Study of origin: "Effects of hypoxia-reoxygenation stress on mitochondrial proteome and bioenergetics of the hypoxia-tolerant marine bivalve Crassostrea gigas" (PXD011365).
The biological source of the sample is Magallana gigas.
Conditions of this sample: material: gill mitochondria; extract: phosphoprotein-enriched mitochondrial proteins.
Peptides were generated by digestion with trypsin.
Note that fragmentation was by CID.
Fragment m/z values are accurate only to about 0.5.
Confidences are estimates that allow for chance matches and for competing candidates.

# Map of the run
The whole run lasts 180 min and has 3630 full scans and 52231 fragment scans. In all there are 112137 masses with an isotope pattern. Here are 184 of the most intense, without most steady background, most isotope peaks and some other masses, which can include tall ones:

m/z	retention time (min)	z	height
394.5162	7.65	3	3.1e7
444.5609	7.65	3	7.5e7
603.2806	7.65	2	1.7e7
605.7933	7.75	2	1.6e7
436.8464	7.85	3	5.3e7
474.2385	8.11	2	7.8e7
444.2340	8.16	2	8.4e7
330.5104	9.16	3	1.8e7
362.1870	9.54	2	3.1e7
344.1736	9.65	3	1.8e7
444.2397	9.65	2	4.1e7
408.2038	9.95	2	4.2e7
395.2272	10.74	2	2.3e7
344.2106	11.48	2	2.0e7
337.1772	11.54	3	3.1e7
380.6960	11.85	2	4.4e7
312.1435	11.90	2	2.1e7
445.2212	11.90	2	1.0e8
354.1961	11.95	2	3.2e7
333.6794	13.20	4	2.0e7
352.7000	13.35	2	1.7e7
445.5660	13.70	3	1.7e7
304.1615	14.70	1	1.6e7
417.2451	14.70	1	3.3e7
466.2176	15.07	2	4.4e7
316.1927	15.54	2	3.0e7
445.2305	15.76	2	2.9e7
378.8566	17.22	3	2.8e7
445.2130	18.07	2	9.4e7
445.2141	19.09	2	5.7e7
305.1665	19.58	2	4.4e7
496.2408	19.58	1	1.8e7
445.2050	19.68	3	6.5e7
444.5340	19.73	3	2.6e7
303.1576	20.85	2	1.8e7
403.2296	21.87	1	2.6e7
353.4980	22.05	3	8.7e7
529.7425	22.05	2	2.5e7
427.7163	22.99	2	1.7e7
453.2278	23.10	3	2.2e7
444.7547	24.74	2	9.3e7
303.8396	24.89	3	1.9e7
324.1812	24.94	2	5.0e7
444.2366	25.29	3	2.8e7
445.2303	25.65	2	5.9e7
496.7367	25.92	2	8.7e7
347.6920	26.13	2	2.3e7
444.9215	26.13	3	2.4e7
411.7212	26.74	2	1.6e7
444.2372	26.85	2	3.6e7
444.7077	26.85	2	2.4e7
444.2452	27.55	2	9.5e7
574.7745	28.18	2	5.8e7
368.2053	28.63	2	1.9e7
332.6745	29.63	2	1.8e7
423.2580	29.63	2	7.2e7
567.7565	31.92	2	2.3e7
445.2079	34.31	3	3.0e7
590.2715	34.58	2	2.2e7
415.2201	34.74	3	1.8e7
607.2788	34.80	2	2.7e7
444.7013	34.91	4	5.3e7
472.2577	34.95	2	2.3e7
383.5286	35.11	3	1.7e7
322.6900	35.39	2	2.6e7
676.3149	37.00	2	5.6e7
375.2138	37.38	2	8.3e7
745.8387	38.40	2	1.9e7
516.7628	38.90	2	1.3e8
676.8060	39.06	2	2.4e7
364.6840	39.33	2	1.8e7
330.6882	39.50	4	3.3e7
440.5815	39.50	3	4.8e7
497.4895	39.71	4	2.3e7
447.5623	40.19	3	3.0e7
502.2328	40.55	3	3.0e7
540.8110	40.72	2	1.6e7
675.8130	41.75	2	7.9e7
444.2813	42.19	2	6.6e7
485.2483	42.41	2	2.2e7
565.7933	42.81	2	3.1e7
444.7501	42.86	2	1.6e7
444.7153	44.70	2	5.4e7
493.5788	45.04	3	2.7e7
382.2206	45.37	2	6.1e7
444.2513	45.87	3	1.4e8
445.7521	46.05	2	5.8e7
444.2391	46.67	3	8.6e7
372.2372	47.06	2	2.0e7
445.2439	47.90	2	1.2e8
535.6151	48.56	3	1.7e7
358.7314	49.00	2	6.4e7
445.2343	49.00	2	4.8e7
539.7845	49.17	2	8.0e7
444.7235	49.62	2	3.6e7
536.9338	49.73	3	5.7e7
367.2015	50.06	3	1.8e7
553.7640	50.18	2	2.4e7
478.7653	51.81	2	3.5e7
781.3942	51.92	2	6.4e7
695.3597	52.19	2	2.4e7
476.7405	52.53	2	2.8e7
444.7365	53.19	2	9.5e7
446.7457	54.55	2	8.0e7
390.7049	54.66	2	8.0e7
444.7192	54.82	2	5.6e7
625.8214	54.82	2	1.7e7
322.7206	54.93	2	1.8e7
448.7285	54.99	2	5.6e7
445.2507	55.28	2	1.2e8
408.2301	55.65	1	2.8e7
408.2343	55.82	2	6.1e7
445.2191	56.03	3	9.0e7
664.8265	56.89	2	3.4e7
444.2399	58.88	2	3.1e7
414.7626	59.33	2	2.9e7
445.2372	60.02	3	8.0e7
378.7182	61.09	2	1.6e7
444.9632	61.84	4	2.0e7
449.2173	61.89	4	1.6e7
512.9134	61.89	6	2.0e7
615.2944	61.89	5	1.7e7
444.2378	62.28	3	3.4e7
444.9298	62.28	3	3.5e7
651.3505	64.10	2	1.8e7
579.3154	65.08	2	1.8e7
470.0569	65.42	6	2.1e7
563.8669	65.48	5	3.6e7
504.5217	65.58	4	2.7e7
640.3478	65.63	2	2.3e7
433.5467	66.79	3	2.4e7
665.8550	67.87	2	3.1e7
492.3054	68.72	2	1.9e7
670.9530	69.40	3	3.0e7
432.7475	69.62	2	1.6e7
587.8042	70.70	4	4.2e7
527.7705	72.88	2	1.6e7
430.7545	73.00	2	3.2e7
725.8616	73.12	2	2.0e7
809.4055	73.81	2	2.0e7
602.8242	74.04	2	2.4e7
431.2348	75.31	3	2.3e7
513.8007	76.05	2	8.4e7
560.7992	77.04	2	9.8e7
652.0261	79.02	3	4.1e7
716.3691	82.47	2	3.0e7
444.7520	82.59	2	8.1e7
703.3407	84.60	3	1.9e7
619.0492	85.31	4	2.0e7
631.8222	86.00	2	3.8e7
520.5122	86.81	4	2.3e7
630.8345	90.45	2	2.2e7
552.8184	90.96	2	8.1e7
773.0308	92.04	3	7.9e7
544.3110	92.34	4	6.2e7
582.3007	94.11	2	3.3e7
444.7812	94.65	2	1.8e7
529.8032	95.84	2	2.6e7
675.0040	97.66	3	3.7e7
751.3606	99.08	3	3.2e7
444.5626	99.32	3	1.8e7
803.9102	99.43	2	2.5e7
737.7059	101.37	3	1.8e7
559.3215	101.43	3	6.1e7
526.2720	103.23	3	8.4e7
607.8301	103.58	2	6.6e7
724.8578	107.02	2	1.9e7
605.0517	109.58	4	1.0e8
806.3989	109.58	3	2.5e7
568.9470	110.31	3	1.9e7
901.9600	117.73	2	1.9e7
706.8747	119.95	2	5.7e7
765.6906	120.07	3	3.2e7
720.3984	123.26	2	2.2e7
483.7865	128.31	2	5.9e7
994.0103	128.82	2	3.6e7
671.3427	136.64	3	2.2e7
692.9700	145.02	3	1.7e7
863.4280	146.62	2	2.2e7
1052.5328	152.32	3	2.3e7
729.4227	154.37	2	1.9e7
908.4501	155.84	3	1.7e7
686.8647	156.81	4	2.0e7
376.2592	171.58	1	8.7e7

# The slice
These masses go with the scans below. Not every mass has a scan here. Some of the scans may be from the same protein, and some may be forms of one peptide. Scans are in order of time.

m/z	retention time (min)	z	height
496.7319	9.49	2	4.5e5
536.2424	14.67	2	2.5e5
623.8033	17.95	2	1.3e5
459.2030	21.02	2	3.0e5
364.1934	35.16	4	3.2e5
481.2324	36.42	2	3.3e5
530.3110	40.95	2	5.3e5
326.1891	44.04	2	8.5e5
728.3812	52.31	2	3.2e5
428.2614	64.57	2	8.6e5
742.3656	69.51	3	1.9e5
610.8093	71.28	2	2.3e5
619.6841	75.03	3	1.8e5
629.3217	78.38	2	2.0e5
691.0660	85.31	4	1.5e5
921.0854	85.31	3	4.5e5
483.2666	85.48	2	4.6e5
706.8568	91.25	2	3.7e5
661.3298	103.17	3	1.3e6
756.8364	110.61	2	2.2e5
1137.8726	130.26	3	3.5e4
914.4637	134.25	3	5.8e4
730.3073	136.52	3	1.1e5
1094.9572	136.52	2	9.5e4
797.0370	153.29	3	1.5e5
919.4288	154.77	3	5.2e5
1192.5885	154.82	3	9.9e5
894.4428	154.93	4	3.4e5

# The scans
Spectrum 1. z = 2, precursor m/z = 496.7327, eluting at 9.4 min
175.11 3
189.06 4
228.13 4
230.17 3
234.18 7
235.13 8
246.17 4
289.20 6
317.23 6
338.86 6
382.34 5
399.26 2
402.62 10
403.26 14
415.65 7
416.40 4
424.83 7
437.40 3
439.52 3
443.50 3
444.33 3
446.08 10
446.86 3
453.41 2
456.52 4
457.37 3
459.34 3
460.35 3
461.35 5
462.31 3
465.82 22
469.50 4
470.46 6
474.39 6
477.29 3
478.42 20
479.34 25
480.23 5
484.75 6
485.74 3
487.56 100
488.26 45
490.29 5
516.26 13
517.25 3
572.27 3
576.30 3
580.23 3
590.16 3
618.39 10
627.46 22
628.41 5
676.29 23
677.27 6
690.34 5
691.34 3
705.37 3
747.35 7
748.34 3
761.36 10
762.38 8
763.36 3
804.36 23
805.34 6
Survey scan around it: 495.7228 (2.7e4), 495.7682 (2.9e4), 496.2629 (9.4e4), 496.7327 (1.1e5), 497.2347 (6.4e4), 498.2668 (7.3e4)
Ranked matches:
* TSGAC(+57.02)LNNR | 0.99
Protein: CUB domain-containing protein (A0A8W8K1G7, Magallana gigas)
What each peak is:
175.11 → y1
189.06 → b2
228.13 → b3-H2O
246.17 → b3
289.20 → y2
317.23 → b4
402.62 → y7++
403.26 → y3
446.08 → y8++
477.29 → b5
487.56 → precursor-H2O++
516.26 → y4
517.25 → y4 isotope
572.27 → b6-H2O
590.16 → b6
676.29 → y5
677.27 → y5 isotope
747.35 → y6
748.34 → y6 isotope
804.36 → y7
805.34 → y7 isotope

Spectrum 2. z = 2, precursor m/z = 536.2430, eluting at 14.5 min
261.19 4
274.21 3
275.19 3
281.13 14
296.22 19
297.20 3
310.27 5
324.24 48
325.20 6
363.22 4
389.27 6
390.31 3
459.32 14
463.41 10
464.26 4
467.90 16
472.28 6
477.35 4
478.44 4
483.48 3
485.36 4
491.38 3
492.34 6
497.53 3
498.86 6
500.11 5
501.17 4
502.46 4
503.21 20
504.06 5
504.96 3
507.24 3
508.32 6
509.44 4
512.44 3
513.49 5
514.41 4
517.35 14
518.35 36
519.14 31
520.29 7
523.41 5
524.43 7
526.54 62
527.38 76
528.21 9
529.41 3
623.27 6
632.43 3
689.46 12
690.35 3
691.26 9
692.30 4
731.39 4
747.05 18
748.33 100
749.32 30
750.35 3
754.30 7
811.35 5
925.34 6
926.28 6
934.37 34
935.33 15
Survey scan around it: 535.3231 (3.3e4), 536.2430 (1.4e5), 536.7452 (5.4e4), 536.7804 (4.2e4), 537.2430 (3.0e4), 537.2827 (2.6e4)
Ranked matches:
* HWGGGQMGNK | 0.99
Protein: 60S ribosomal protein L7a (CGI_10022058, K1QL67, Magallana gigas)
What each peak is:
261.19 → y2
296.22 → a2
324.24 → b2
363.22 → b3-H2O
463.41 → b9++
467.90 → y9++
527.38 → precursor-H2O++
623.27 → b6
691.26 → y7
692.30 → y7 isotope
731.39 → y8-NH3
748.33 → y8
749.32 → y8 isotope
754.30 → b7
811.35 → b8
925.34 → b9
934.37 → y9
935.33 → y9 isotope

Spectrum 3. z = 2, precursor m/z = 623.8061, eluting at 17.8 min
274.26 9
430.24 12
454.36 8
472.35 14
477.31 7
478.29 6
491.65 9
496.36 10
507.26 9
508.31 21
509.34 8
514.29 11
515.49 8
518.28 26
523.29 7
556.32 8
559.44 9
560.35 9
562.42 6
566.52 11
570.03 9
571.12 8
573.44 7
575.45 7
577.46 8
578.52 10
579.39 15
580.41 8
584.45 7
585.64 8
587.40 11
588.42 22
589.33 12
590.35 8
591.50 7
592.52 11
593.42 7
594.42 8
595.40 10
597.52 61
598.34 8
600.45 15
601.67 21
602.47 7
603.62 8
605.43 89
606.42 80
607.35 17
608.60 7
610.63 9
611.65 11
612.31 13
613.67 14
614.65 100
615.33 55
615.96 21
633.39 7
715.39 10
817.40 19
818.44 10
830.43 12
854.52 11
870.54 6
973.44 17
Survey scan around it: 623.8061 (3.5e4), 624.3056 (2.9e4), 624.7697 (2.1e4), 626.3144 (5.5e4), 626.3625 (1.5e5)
Ranked matches:
* GDMIDQDALLR | 0.30
* ESVNDPKTNSR | 0.20
The evidence is split between these peptides.
What each peak is (first sequence):
454.36 → y4-H2O
472.35 → y4
514.29 → b5-H2O
587.40 → y5
595.40 → y10++
614.65 → precursor-H2O++
715.39 → y6
830.43 → y7

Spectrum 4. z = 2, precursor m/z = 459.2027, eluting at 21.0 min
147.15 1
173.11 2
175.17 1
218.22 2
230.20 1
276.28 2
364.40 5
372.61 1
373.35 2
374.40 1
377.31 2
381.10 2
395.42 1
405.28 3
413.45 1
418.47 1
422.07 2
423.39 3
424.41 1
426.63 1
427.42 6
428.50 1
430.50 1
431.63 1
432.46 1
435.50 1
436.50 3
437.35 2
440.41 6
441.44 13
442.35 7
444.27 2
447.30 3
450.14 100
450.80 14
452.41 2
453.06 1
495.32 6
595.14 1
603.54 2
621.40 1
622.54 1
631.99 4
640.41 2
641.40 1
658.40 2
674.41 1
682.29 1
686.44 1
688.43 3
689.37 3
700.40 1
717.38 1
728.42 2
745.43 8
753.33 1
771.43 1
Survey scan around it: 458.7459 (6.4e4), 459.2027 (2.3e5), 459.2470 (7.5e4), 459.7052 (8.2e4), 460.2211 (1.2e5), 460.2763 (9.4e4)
Ranked matches:
* GDSYNYAK | 0.99
Protein: Heat shock protein 75 kDa, mitochondrial (A0A8W8L9I4, Magallana gigas)
What each peak is:
373.35 → y6++
405.28 → b4-H2O
423.39 → b4
450.14 → precursor-H2O++
495.32 → y4
658.40 → y5
728.42 → y6-NH3
745.43 → y6

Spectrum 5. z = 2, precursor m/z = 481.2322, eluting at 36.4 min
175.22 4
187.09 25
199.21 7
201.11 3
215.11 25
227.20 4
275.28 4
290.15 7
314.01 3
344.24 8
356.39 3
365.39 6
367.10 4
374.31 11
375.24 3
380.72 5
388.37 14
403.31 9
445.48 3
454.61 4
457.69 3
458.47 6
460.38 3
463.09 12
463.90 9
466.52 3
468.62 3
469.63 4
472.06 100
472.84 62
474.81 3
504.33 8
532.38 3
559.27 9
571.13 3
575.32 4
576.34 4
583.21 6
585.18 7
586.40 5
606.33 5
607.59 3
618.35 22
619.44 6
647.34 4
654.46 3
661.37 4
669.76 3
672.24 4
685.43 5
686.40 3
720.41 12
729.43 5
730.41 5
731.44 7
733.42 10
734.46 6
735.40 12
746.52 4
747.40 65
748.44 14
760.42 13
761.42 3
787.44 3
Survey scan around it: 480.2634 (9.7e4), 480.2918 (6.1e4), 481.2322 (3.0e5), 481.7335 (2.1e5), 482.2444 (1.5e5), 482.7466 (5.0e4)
Ranked matches:
* DVENTIDR | 0.99
Protein: Annexin (CGI_10019493, K1RTF1, Magallana gigas)
What each peak is:
175.22 → y1
187.09 → a2
215.11 → b2
290.15 → y2
344.24 → b3
374.31 → y6++
403.31 → y3
472.06 → precursor-H2O++
504.33 → y4
559.27 → b5
618.35 → y5
619.44 → y5 isotope
729.43 → y6-H2O
730.41 → y6-NH3
747.40 → y6
748.44 → y6 isotope
787.44 → b7

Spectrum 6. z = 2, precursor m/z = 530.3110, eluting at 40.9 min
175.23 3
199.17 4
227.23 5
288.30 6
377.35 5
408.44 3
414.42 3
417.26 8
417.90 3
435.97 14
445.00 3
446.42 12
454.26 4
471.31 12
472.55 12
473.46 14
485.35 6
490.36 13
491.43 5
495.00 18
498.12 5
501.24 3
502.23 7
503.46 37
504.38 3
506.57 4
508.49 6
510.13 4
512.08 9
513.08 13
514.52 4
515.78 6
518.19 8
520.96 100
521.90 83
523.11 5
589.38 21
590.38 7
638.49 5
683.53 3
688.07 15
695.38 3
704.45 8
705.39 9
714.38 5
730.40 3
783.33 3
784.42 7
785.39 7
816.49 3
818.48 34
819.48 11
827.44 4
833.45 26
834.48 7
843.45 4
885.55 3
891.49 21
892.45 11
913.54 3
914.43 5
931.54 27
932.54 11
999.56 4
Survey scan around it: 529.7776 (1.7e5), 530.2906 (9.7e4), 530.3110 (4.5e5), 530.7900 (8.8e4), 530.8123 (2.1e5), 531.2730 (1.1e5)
Ranked matches:
* KLNDVLTTR | 0.99
Protein: Heat shock protein 75 kDa, mitochondrial (A0A8W8L9I4, Magallana gigas)
What each peak is:
175.23 → y1
377.35 → y3
454.26 → b4-NH3
471.31 → b4
490.36 → y4
491.43 → y4 isotope
520.96 → precursor-H2O++
589.38 → y5
590.38 → y5 isotope
683.53 → b6
704.45 → y6
784.42 → b7
818.48 → y7
819.48 → y7 isotope
885.55 → b8
913.54 → y8-H2O
931.54 → y8
932.54 → y8 isotope

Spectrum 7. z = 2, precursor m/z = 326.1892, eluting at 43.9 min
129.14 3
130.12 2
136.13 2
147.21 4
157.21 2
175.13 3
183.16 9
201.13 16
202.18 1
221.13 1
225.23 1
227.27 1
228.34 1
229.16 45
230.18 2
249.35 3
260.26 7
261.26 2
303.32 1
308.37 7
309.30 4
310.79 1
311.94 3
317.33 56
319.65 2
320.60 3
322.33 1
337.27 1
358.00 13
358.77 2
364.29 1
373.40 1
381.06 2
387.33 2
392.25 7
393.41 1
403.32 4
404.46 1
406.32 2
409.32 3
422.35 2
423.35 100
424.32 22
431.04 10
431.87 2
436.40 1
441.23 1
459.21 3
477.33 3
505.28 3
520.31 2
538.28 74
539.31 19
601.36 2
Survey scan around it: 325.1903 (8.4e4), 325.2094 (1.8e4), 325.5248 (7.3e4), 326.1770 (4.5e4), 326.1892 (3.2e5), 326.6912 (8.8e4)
Ranked matches: not identified

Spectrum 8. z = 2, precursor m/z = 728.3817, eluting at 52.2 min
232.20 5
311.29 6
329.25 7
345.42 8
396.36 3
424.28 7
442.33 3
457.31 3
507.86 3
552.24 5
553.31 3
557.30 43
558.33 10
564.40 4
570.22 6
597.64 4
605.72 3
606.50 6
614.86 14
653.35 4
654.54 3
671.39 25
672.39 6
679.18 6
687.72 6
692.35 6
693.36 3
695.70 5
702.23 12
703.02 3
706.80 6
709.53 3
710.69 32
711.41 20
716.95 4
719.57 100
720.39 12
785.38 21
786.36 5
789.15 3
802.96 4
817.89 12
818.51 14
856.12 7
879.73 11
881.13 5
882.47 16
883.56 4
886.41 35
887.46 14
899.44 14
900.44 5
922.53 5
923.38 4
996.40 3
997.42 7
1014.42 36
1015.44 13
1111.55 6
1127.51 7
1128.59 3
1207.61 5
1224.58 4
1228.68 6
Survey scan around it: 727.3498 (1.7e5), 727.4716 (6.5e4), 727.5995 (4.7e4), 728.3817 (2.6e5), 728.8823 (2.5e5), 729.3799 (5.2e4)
Ranked matches:
* LNTLQTNNPDLGR | 0.99
Protein: Heat shock protein 75 kDa, mitochondrial (A0A8W8L9I4, Magallana gigas)
What each peak is:
232.20 → y2
311.29 → b3-H2O
329.25 → b3
424.28 → b4-H2O
507.86 → y9++
552.24 → b5-H2O
557.30 → y5
558.33 → y5 isotope
564.40 → y10++
570.22 → b5
614.86 → y11++
671.39 → b6 or y6
719.57 → precursor-H2O++
785.38 → y7 or b7
882.47 → b8-NH3
883.56 → b8-NH3 isotope
886.41 → y8
887.46 → y8 isotope
899.44 → b8
900.44 → b8 isotope
997.42 → y9-NH3
1014.42 → y9
1015.44 → y9 isotope
1111.55 → b10
1127.51 → y10
1128.59 → y10 isotope
1207.61 → b11-NH3
1224.58 → b11
1228.68 → y11

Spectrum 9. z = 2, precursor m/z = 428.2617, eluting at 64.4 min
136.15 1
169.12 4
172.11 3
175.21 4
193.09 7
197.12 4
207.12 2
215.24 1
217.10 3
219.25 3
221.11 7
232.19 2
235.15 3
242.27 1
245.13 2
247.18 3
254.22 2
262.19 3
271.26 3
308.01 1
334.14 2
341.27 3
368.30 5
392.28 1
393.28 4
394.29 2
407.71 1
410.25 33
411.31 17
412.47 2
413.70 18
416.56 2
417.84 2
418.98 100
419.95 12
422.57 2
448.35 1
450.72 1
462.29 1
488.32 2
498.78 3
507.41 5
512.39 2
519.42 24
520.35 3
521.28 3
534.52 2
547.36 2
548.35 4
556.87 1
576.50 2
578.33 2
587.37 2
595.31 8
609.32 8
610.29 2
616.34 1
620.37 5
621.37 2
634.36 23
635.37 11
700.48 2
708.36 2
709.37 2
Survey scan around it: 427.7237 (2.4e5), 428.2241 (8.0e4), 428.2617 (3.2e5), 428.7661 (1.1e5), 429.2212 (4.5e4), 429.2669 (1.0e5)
Ranked matches: unidentified

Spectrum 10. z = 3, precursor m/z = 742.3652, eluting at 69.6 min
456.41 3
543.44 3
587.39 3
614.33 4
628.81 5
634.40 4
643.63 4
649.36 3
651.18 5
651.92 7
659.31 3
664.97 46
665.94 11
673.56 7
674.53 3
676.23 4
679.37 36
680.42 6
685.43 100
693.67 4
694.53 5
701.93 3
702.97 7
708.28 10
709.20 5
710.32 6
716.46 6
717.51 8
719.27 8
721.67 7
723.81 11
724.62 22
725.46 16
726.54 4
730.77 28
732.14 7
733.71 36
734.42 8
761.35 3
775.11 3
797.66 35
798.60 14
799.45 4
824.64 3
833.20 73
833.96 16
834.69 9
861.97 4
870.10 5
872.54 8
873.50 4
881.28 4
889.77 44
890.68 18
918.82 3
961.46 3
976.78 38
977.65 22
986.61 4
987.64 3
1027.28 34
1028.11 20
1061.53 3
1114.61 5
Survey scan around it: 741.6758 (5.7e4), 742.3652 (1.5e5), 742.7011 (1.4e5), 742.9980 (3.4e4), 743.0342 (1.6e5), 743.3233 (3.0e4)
Ranked matches:
* TATC(+71.04)LAFTNVNSEDKNALNK | 0.40
Protein: 60S ribosomal protein L7a (CGI_10022058, K1QL67, Magallana gigas), if the peptide is right
What each peak is:
614.33 → b6-H2O
685.43 → y18+++
723.81 → y13++
797.66 → y14++
833.20 → y15++
889.77 → y16++
976.78 → y17++
1027.28 → y18++

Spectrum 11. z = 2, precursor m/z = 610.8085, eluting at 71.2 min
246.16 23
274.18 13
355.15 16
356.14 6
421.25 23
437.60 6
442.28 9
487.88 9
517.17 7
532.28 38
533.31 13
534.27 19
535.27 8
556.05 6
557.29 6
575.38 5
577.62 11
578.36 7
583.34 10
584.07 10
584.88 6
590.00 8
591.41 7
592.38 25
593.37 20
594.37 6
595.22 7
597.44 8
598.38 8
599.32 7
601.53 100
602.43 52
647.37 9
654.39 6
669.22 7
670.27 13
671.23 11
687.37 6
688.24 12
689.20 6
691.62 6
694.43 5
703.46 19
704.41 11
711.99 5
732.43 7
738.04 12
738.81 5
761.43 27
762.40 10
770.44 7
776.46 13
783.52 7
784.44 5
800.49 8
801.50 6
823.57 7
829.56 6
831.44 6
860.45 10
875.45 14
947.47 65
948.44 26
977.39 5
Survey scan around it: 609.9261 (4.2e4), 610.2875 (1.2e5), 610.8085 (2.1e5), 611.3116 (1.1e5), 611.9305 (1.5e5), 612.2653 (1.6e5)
Ranked matches:
* C(+57.02)ISVNLIC(+57.02)NK | 0.99
Protein: CUB domain-containing protein (A0A8W8K1G7, Magallana gigas)
What each peak is:
246.16 → a2
274.18 → b2
421.25 → y3
442.28 → b4-H2O
517.17 → y4-NH3
534.27 → y4
535.27 → y4 isotope
557.29 → b5-NH3
601.53 → precursor-H2O++
647.37 → y5
670.27 → b6-NH3
687.37 → b6
761.43 → y6
762.40 → y6 isotope
800.49 → b7
801.50 → b7 isotope
860.45 → y7
947.47 → y8
948.44 → y8 isotope

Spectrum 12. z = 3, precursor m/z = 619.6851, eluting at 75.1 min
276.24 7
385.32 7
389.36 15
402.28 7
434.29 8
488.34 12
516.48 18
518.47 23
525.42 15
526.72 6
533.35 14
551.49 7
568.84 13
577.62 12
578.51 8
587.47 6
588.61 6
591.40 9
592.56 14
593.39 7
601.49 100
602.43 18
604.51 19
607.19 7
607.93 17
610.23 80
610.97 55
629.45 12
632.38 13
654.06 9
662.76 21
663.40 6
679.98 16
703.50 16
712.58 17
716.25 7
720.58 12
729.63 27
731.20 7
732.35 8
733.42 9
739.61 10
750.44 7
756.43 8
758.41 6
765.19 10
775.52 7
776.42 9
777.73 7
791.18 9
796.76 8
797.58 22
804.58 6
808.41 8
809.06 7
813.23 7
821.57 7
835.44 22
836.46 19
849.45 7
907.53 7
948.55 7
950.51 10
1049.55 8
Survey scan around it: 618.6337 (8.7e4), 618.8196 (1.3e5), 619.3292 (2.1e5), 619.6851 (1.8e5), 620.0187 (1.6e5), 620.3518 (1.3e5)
Ranked matches:
* GALSAVTRPTTVAVVMQR | 0.99
Protein: E3 UFM1-protein ligase 1 (A0A8W8JAJ4, Magallana gigas)
What each peak is:
434.29 → y3
533.35 → y4
551.49 → y10++
604.51 → b13-H2O++
629.45 → y11++
632.38 → y5
654.06 → b14-H2O++
679.98 → y12++
703.50 → y6
712.58 → b15++
729.63 → y13++
756.43 → b8
765.19 → y14++
808.41 → y15++

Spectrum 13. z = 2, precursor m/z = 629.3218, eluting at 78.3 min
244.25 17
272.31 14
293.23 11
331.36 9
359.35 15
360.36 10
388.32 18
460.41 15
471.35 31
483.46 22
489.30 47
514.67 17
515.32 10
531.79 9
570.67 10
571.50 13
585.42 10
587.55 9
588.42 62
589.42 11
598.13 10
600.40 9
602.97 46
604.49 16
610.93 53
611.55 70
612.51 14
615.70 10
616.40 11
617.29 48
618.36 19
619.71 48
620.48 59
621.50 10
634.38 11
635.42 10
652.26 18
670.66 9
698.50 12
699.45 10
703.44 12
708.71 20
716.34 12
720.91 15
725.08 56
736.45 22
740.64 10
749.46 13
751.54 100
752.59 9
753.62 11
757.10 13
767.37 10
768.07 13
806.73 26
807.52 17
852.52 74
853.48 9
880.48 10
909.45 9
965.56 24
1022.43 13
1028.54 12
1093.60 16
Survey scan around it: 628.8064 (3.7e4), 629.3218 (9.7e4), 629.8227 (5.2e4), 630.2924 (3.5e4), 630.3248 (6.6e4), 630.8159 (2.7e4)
Ranked matches:
* EYLTYQELAK | 0.99
Protein: E3 UFM1-protein ligase 1 (A0A8W8JAJ4, Magallana gigas)
What each peak is:
293.23 → b2
331.36 → y3
388.32 → b3-H2O
460.41 → y4
483.46 → y8++
489.30 → b4-H2O
588.42 → y5
589.42 → y5 isotope
620.48 → precursor-H2O++
652.26 → b5-H2O
751.54 → y6
752.59 → y6 isotope
852.52 → y7
853.48 → y7 isotope
909.45 → b7-H2O
965.56 → y8
1093.60 → b9-H2O

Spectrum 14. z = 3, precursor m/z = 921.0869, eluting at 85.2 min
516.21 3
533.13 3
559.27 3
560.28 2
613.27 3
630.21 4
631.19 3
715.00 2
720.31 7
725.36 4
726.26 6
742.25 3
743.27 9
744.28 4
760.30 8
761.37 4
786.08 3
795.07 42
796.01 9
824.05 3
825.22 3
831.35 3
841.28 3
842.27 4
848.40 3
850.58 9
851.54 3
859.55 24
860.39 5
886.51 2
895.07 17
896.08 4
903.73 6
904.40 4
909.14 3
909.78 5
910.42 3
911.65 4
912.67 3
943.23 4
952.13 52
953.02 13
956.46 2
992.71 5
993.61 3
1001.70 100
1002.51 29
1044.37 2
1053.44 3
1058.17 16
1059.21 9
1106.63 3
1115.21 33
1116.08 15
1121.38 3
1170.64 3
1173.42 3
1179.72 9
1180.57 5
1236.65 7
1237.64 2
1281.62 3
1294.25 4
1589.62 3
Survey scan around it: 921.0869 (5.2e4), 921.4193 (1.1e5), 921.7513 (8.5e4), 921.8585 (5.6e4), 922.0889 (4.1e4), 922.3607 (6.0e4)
Ranked matches:
* SSDNENIVNAEPTEQEEDYHSIIK | 0.90
Protein: Heat shock protein 75 kDa, mitochondrial (A0A8W8L9I4, Magallana gigas)
What each peak is:
516.21 → b5-NH3
533.13 → b5
630.21 → b6-NH3
743.27 → b7-NH3 or y6-NH3
795.07 → y13++
841.28 → b8-H2O
850.58 → y14-H2O++
859.55 → y14++ or b8
895.07 → y15++
952.13 → y16++
956.46 → b9-NH3
1001.70 → y17++ or b18++
1044.37 → b10
1058.17 → y18++
1115.21 → y19++
1173.42 → b11
1179.72 → y20++
1236.65 → y21++
1294.25 → y22++

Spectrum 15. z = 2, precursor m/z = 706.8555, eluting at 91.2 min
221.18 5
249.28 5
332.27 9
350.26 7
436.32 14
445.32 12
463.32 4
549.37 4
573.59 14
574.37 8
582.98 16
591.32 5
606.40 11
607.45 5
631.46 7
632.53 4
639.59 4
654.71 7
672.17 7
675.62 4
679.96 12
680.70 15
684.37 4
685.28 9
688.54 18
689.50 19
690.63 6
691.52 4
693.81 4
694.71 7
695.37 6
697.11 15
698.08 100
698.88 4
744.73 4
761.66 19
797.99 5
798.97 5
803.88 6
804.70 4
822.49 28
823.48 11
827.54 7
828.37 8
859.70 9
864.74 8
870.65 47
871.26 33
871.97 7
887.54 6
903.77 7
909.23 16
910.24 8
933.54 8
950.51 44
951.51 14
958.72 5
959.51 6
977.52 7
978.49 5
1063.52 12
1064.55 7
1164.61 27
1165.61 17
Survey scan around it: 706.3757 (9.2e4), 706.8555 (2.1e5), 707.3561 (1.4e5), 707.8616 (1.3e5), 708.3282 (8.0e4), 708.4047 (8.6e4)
Ranked matches:
* TFTIQDTGIGMTK | 0.99
Protein: Heat shock protein 75 kDa, mitochondrial (A0A8W8L9I4, Magallana gigas)
What each peak is:
221.18 → a2
249.28 → b2
332.27 → b3-H2O
350.26 → b3
436.32 → y4
445.32 → b4-H2O
463.32 → b4
549.37 → y5
582.98 → y11++
591.32 → b5
606.40 → y6
607.45 → y6 isotope
689.50 → y7-H2O or b6-NH3
698.08 → precursor-H2O++
822.49 → y8
823.48 → y8 isotope
933.54 → y9-NH3
950.51 → y9
951.51 → y9 isotope
959.51 → b9-H2O
977.52 → b9
978.49 → b9 isotope
1063.52 → y10
1064.55 → y10 isotope
1164.61 → y11
1165.61 → b11

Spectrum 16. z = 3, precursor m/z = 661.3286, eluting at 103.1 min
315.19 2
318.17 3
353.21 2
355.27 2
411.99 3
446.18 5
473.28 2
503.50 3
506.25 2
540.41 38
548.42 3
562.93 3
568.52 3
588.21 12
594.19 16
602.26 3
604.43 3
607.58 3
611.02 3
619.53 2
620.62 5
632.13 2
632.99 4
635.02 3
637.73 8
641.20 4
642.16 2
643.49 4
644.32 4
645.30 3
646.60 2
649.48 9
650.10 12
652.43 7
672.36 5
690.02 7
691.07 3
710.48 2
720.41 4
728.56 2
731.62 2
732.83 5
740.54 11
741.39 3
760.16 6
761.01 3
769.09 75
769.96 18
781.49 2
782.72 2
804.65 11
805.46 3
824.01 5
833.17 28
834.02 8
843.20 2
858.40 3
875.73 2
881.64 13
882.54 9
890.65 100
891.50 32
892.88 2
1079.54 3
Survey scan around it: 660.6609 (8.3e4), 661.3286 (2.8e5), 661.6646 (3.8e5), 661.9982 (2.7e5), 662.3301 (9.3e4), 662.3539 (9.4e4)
Ranked matches: unassigned

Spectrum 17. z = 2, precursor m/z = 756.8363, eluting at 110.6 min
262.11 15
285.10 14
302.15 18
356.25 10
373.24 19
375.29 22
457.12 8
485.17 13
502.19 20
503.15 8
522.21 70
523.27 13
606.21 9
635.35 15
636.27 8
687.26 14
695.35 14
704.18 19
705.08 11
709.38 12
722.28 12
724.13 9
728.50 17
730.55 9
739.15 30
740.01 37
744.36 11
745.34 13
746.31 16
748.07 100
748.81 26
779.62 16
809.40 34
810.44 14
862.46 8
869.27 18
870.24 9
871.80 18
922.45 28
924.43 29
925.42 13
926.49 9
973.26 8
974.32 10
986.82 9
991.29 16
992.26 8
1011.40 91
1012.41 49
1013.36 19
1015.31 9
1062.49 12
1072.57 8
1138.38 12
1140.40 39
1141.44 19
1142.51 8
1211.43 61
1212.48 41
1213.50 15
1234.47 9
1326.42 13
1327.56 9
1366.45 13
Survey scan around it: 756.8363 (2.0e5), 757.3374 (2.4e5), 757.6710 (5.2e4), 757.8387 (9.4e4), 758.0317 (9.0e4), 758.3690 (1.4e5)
Ranked matches:
* WDAESDC(+71.04)IFLDK | 0.90
Protein: Annexin (CGI_10019493, K1RTF1, Magallana gigas)
What each peak is:
262.11 → y2
302.15 → b2
373.24 → b3
375.29 → y3
502.19 → b4
503.15 → b4 isotope
522.21 → y4
523.27 → y4 isotope
606.21 → y10++
635.35 → y5
636.27 → y5 isotope
704.18 → b6
705.08 → b6 isotope
748.07 → precursor-H2O++
809.40 → y6
810.44 → y6 isotope
924.43 → y7
925.42 → y7 isotope
973.26 → b8-H2O
991.29 → b8
992.26 → b8 isotope
1011.40 → y8
1012.41 → y8 isotope
1138.38 → b9
1140.40 → y9
1141.44 → y9 isotope
1211.43 → y10
1212.48 → y10 isotope
1326.42 → y11
1327.56 → y11 isotope
1366.45 → b11

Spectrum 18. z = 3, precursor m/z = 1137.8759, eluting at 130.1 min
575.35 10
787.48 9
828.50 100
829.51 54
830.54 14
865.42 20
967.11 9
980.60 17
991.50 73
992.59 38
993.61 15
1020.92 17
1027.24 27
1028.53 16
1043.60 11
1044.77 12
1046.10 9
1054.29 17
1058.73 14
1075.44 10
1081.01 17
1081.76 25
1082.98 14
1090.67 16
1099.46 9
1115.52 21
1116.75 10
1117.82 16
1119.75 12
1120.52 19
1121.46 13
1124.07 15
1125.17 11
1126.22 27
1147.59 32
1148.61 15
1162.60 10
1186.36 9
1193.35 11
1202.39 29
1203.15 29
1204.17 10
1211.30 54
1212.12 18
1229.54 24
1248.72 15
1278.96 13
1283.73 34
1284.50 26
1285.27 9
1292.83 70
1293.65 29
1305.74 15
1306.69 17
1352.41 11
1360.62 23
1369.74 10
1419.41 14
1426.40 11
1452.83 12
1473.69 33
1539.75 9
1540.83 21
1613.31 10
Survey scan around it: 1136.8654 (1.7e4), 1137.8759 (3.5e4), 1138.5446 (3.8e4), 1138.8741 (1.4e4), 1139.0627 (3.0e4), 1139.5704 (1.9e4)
Ranked matches:
* VAYPENAFLHSDNEQEDFGTGVYPGVSIISR | 0.90
Protein: Sodium/potassium-transporting ATPase subunit beta-2 (A0A8W8JAY3, Magallana gigas)
What each peak is:
575.35 → y5
828.50 → y8
829.51 → y8 isotope
980.60 → b17++
991.50 → y9
992.59 → y9 isotope
1054.29 → b18++
1090.67 → y10
1124.07 → b20-H2O++
1147.59 → y11
1148.61 → y11 isotope
1211.30 → b22++
1229.54 → b11
1248.72 → y12
1283.73 → b23-H2O++
1292.83 → b23++
1305.74 → y13
1360.62 → b25-H2O++ or y25-H2O++
1369.74 → b25++ or y25++
1419.41 → b26++
1452.83 → y14
1539.75 → y28++

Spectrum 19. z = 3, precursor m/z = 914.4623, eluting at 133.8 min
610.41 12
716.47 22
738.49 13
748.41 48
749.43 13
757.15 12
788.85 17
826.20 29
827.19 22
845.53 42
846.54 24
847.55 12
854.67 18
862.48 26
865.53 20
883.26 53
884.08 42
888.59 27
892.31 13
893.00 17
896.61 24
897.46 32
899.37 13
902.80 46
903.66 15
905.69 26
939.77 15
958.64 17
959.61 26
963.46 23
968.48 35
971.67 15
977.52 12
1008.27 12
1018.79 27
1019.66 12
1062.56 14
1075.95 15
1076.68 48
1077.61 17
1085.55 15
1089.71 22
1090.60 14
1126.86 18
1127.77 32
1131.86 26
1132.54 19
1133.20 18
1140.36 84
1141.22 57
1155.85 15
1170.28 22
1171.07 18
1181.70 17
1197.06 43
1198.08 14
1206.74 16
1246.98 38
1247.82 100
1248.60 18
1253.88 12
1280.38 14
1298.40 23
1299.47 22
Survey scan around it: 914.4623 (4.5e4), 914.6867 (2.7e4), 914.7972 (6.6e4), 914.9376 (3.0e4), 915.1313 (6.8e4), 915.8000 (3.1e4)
Ranked matches:
* TFTIQDTGIGMTKEEMIENLGTIAK | 0.99
Protein: Heat shock protein 75 kDa, mitochondrial (A0A8W8L9I4, Magallana gigas)
What each peak is:
716.47 → y7
738.49 → y13++
788.85 → y14++
845.53 → y8
846.54 → y8 isotope
854.67 → y15++
883.26 → y16++
939.77 → y17++
958.64 → y9
968.48 → y18++
977.52 → b9
1018.79 → y19++
1075.95 → y20++
1089.71 → y10
1090.60 → y10 isotope
1140.36 → y21++
1155.85 → b21++
1197.06 → y22++ or b22-H2O++
1246.98 → y23++
1298.40 → b24++

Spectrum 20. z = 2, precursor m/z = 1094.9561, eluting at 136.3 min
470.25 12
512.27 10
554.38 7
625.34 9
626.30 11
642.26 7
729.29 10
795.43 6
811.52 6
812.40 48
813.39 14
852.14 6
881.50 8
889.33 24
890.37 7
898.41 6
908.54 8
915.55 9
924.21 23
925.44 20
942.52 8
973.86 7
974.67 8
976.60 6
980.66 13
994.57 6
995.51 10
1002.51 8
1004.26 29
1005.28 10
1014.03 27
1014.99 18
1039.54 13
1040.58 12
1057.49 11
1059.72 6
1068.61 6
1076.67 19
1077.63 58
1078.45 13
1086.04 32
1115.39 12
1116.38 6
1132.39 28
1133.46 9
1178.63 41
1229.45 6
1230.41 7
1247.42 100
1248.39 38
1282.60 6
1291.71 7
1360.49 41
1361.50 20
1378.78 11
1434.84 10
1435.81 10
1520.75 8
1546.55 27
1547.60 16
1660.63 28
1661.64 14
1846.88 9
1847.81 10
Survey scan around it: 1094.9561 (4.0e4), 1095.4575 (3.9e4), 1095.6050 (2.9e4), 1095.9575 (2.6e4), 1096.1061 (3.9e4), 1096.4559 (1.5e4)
Ranked matches:
* QTLWNWIDQDC(+57.02)SGDYC(+57.02)K | 0.99
Protein: Annexin (CGI_10019493, K1RTF1, Magallana gigas)
What each peak is:
470.25 → y3
512.27 → b4-NH3
625.34 → b5-H2O
626.30 → b5-NH3
642.26 → y5
729.29 → y6
811.52 → b6-H2O
812.40 → b6-NH3
813.39 → b6-NH3 isotope
889.33 → y7
890.37 → y7 isotope
942.52 → b7
980.66 → y15++
1004.26 → y8
1005.28 → y8 isotope
1039.54 → b8-H2O
1057.49 → b8
1086.04 → precursor-H2O++
1115.39 → y9-NH3
1116.38 → y9-NH3 isotope
1132.39 → y9
1133.46 → y9 isotope
1229.45 → y10-H2O
1230.41 → y10-NH3
1247.42 → y10
1248.39 → y10 isotope
1282.60 → b10-H2O
1360.49 → y11
1361.50 → y11 isotope
1546.55 → y12
1660.63 → y13
1661.64 → y13 isotope
1846.88 → y14
1847.81 → y14 isotope

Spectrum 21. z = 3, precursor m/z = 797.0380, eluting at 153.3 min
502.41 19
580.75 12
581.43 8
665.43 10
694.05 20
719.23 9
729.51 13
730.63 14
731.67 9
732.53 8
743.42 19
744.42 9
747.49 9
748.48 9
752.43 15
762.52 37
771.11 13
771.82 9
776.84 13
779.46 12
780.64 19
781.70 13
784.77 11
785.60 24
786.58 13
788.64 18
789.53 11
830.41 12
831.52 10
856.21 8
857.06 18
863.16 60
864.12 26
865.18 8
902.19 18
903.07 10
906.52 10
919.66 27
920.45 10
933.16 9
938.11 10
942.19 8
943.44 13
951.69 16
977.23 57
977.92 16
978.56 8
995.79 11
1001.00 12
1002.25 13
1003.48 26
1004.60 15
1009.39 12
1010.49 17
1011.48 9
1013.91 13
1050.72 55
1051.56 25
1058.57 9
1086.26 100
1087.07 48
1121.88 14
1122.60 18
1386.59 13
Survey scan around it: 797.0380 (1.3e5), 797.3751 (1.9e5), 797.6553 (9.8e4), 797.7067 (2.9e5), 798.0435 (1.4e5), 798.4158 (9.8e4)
Ranked matches:
* FAAFDIFDDKESPYSTFNFK | 0.99
Protein: Phospholipase A2 (A0A8W8IXF0, Magallana gigas)
What each peak is:
502.41 → y8++
665.43 → b6 or y11-H2O++
694.05 → b12++
743.42 → y6
744.42 → y6 isotope
863.16 → y14++
906.52 → y7
919.66 → y15++
977.23 → y16++
1003.48 → y8
1004.60 → y8 isotope
1050.72 → y17++
1086.26 → y18++
1121.88 → y19++ or b19++
1386.59 → b12

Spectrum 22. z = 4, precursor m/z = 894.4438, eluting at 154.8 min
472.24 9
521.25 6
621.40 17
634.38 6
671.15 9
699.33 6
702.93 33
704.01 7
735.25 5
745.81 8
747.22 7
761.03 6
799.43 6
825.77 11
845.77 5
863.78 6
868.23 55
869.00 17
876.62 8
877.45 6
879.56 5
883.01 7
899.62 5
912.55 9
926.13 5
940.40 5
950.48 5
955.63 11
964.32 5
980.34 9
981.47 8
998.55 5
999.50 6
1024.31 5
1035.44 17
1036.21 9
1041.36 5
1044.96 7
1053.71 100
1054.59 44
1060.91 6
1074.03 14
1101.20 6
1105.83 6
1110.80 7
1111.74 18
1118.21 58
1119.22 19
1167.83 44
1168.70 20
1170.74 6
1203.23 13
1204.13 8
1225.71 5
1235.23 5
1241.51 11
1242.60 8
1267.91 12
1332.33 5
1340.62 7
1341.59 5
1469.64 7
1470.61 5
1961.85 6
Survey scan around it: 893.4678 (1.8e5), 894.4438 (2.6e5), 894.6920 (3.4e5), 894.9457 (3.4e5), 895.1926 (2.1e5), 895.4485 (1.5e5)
Ranked matches:
* NELDPETLEEAVEPVLFEDKPTGQFIINMEK | 0.99
Protein: Annexin (CGI_10019493, K1RTF1, Magallana gigas)
What each peak is:
472.24 → b4
521.25 → y4
621.40 → b11++
634.38 → y5
702.93 → y18+++
745.81 → y19+++
761.03 → y13++
799.43 → b7
825.77 → y14++
876.62 → y7-H2O
912.55 → b8
955.63 → y16++
1035.44 → y27+++
1041.36 → b9
1053.71 → y18++
1118.21 → y19++
1167.83 → y20++
1170.74 → b10
1203.23 → y21++
1241.51 → b11
1242.60 → b11 isotope
1267.91 → y22++
1340.62 → b12
1341.59 → b12 isotope
1469.64 → b13
1470.61 → b13 isotope

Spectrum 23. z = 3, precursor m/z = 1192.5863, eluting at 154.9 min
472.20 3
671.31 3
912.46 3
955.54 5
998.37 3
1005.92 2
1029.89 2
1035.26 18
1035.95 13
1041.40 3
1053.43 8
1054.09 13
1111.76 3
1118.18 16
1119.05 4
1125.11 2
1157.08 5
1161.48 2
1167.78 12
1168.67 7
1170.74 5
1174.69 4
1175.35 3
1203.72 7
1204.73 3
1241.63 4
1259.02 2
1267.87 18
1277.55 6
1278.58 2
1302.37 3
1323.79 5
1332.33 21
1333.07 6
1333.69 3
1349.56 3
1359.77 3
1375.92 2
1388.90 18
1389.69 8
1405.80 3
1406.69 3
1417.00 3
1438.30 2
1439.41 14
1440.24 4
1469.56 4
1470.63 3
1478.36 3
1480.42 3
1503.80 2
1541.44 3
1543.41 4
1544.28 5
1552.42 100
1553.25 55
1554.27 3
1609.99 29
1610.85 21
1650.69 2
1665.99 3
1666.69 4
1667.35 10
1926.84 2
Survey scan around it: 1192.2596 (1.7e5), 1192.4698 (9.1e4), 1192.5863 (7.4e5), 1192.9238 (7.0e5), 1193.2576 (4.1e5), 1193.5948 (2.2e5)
Ranked matches:
* NELDPETLEEAVEPVLFEDKPTGQFIINMEK at M+1 | 0.75
* NELDPETLEEAVEPVLFEDKPTGQFIIN(+0.98)MEK | 0.10
Protein: Annexin (CGI_10019493, K1RTF1, Magallana gigas)
What each peak is (first sequence):
472.20 → b4
912.46 → b8
955.54 → y16++
1035.26 → y27+++
1041.40 → b9
1053.43 → y18++
1118.18 → y19++
1167.78 → y20++
1241.63 → b11
1267.87 → y22++
1332.33 → y23++ or b24-H2O++
1388.90 → y24++
1405.80 → y12
1406.69 → y12 isotope
1439.41 → y25++
1469.56 → b13
1470.63 → b13 isotope
1552.42 → y27++
1609.99 → y28++

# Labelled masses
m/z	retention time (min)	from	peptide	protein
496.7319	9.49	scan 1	TSGAC(+57.02)LNNR	CUB domain-containing protein (A0A8W8K1G7)
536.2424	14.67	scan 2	HWGGGQMGNK	60S ribosomal protein L7a (K1QL67)
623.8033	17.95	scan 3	GDMIDQDALLR (only a guess)	-
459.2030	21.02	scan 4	GDSYNYAK	Heat shock protein 75 kDa, mitochondrial (A0A8W8L9I4)
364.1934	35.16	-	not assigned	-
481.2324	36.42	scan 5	DVENTIDR	Annexin (K1RTF1)
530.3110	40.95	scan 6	KLNDVLTTR	Heat shock protein 75 kDa, mitochondrial (A0A8W8L9I4)
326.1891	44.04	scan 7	not assigned	-
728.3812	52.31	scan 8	LNTLQTNNPDLGR	Heat shock protein 75 kDa, mitochondrial (A0A8W8L9I4)
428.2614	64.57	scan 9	not assigned	-
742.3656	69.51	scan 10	TATC(+71.04)LAFTNVNSEDKNALNK (only a guess)	60S ribosomal protein L7a (K1QL67), if the peptide is right
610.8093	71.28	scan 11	C(+57.02)ISVNLIC(+57.02)NK	CUB domain-containing protein (A0A8W8K1G7)
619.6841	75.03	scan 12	GALSAVTRPTTVAVVMQR	E3 UFM1-protein ligase 1 (A0A8W8JAJ4)
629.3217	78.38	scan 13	EYLTYQELAK	E3 UFM1-protein ligase 1 (A0A8W8JAJ4)
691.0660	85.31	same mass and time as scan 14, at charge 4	SSDNENIVNAEPTEQEEDYHSIIK	Heat shock protein 75 kDa, mitochondrial (A0A8W8L9I4)
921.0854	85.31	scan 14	SSDNENIVNAEPTEQEEDYHSIIK	Heat shock protein 75 kDa, mitochondrial (A0A8W8L9I4)
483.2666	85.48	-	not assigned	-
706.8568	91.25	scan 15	TFTIQDTGIGMTK	Heat shock protein 75 kDa, mitochondrial (A0A8W8L9I4)
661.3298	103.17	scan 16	not assigned	-
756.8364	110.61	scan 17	WDAESDC(+71.04)IFLDK	Annexin (K1RTF1)
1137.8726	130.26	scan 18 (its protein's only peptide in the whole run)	VAYPENAFLHSDNEQEDFGTGVYPGVSIISR	Sodium/potassium-transporting ATPase subunit beta-2 (A0A8W8JAY3) (rests on one peptide)
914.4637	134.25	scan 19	TFTIQDTGIGMTKEEMIENLGTIAK	Heat shock protein 75 kDa, mitochondrial (A0A8W8L9I4)
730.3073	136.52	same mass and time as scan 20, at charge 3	QTLWNWIDQDC(+57.02)SGDYC(+57.02)K	Annexin (K1RTF1)
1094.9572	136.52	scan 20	QTLWNWIDQDC(+57.02)SGDYC(+57.02)K	Annexin (K1RTF1)
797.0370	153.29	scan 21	FAAFDIFDDKESPYSTFNFK	Phospholipase A2 (A0A8W8IXF0)
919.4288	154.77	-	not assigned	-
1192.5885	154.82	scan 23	NELDPETLEEAVEPVLFEDKPTGQFIINMEK at M+1 (modification uncertain)	Annexin (K1RTF1)
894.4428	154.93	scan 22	NELDPETLEEAVEPVLFEDKPTGQFIINMEK	Annexin (K1RTF1)

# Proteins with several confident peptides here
- Scans 1 and 11: 2 peptides of CUB domain-containing protein (A0A8W8K1G7, Magallana gigas). These scans cover residues 88-96 and 171-180 of its 241 residues.
- Scans 4, 6, 8, 14, 15 and 19: 6 peptides of Heat shock protein 75 kDa, mitochondrial (A0A8W8L9I4, Magallana gigas). These scans cover residues 67-90, 170-194, 277-284, 431-439 and 669-681 of its 719 residues.
- Scans 5, 17, 20, 22 and 23: 4 peptides of Annexin (CGI_10019493, K1RTF1, Magallana gigas). These scans cover residues 259-270, 413-443, 498-505 and 572-588 of its 597 residues.
- Scans 12 and 13: 2 peptides of E3 UFM1-protein ligase 1 (A0A8W8JAJ4, Magallana gigas). These scans cover residues 54-63 and 191-208 of its 801 residues.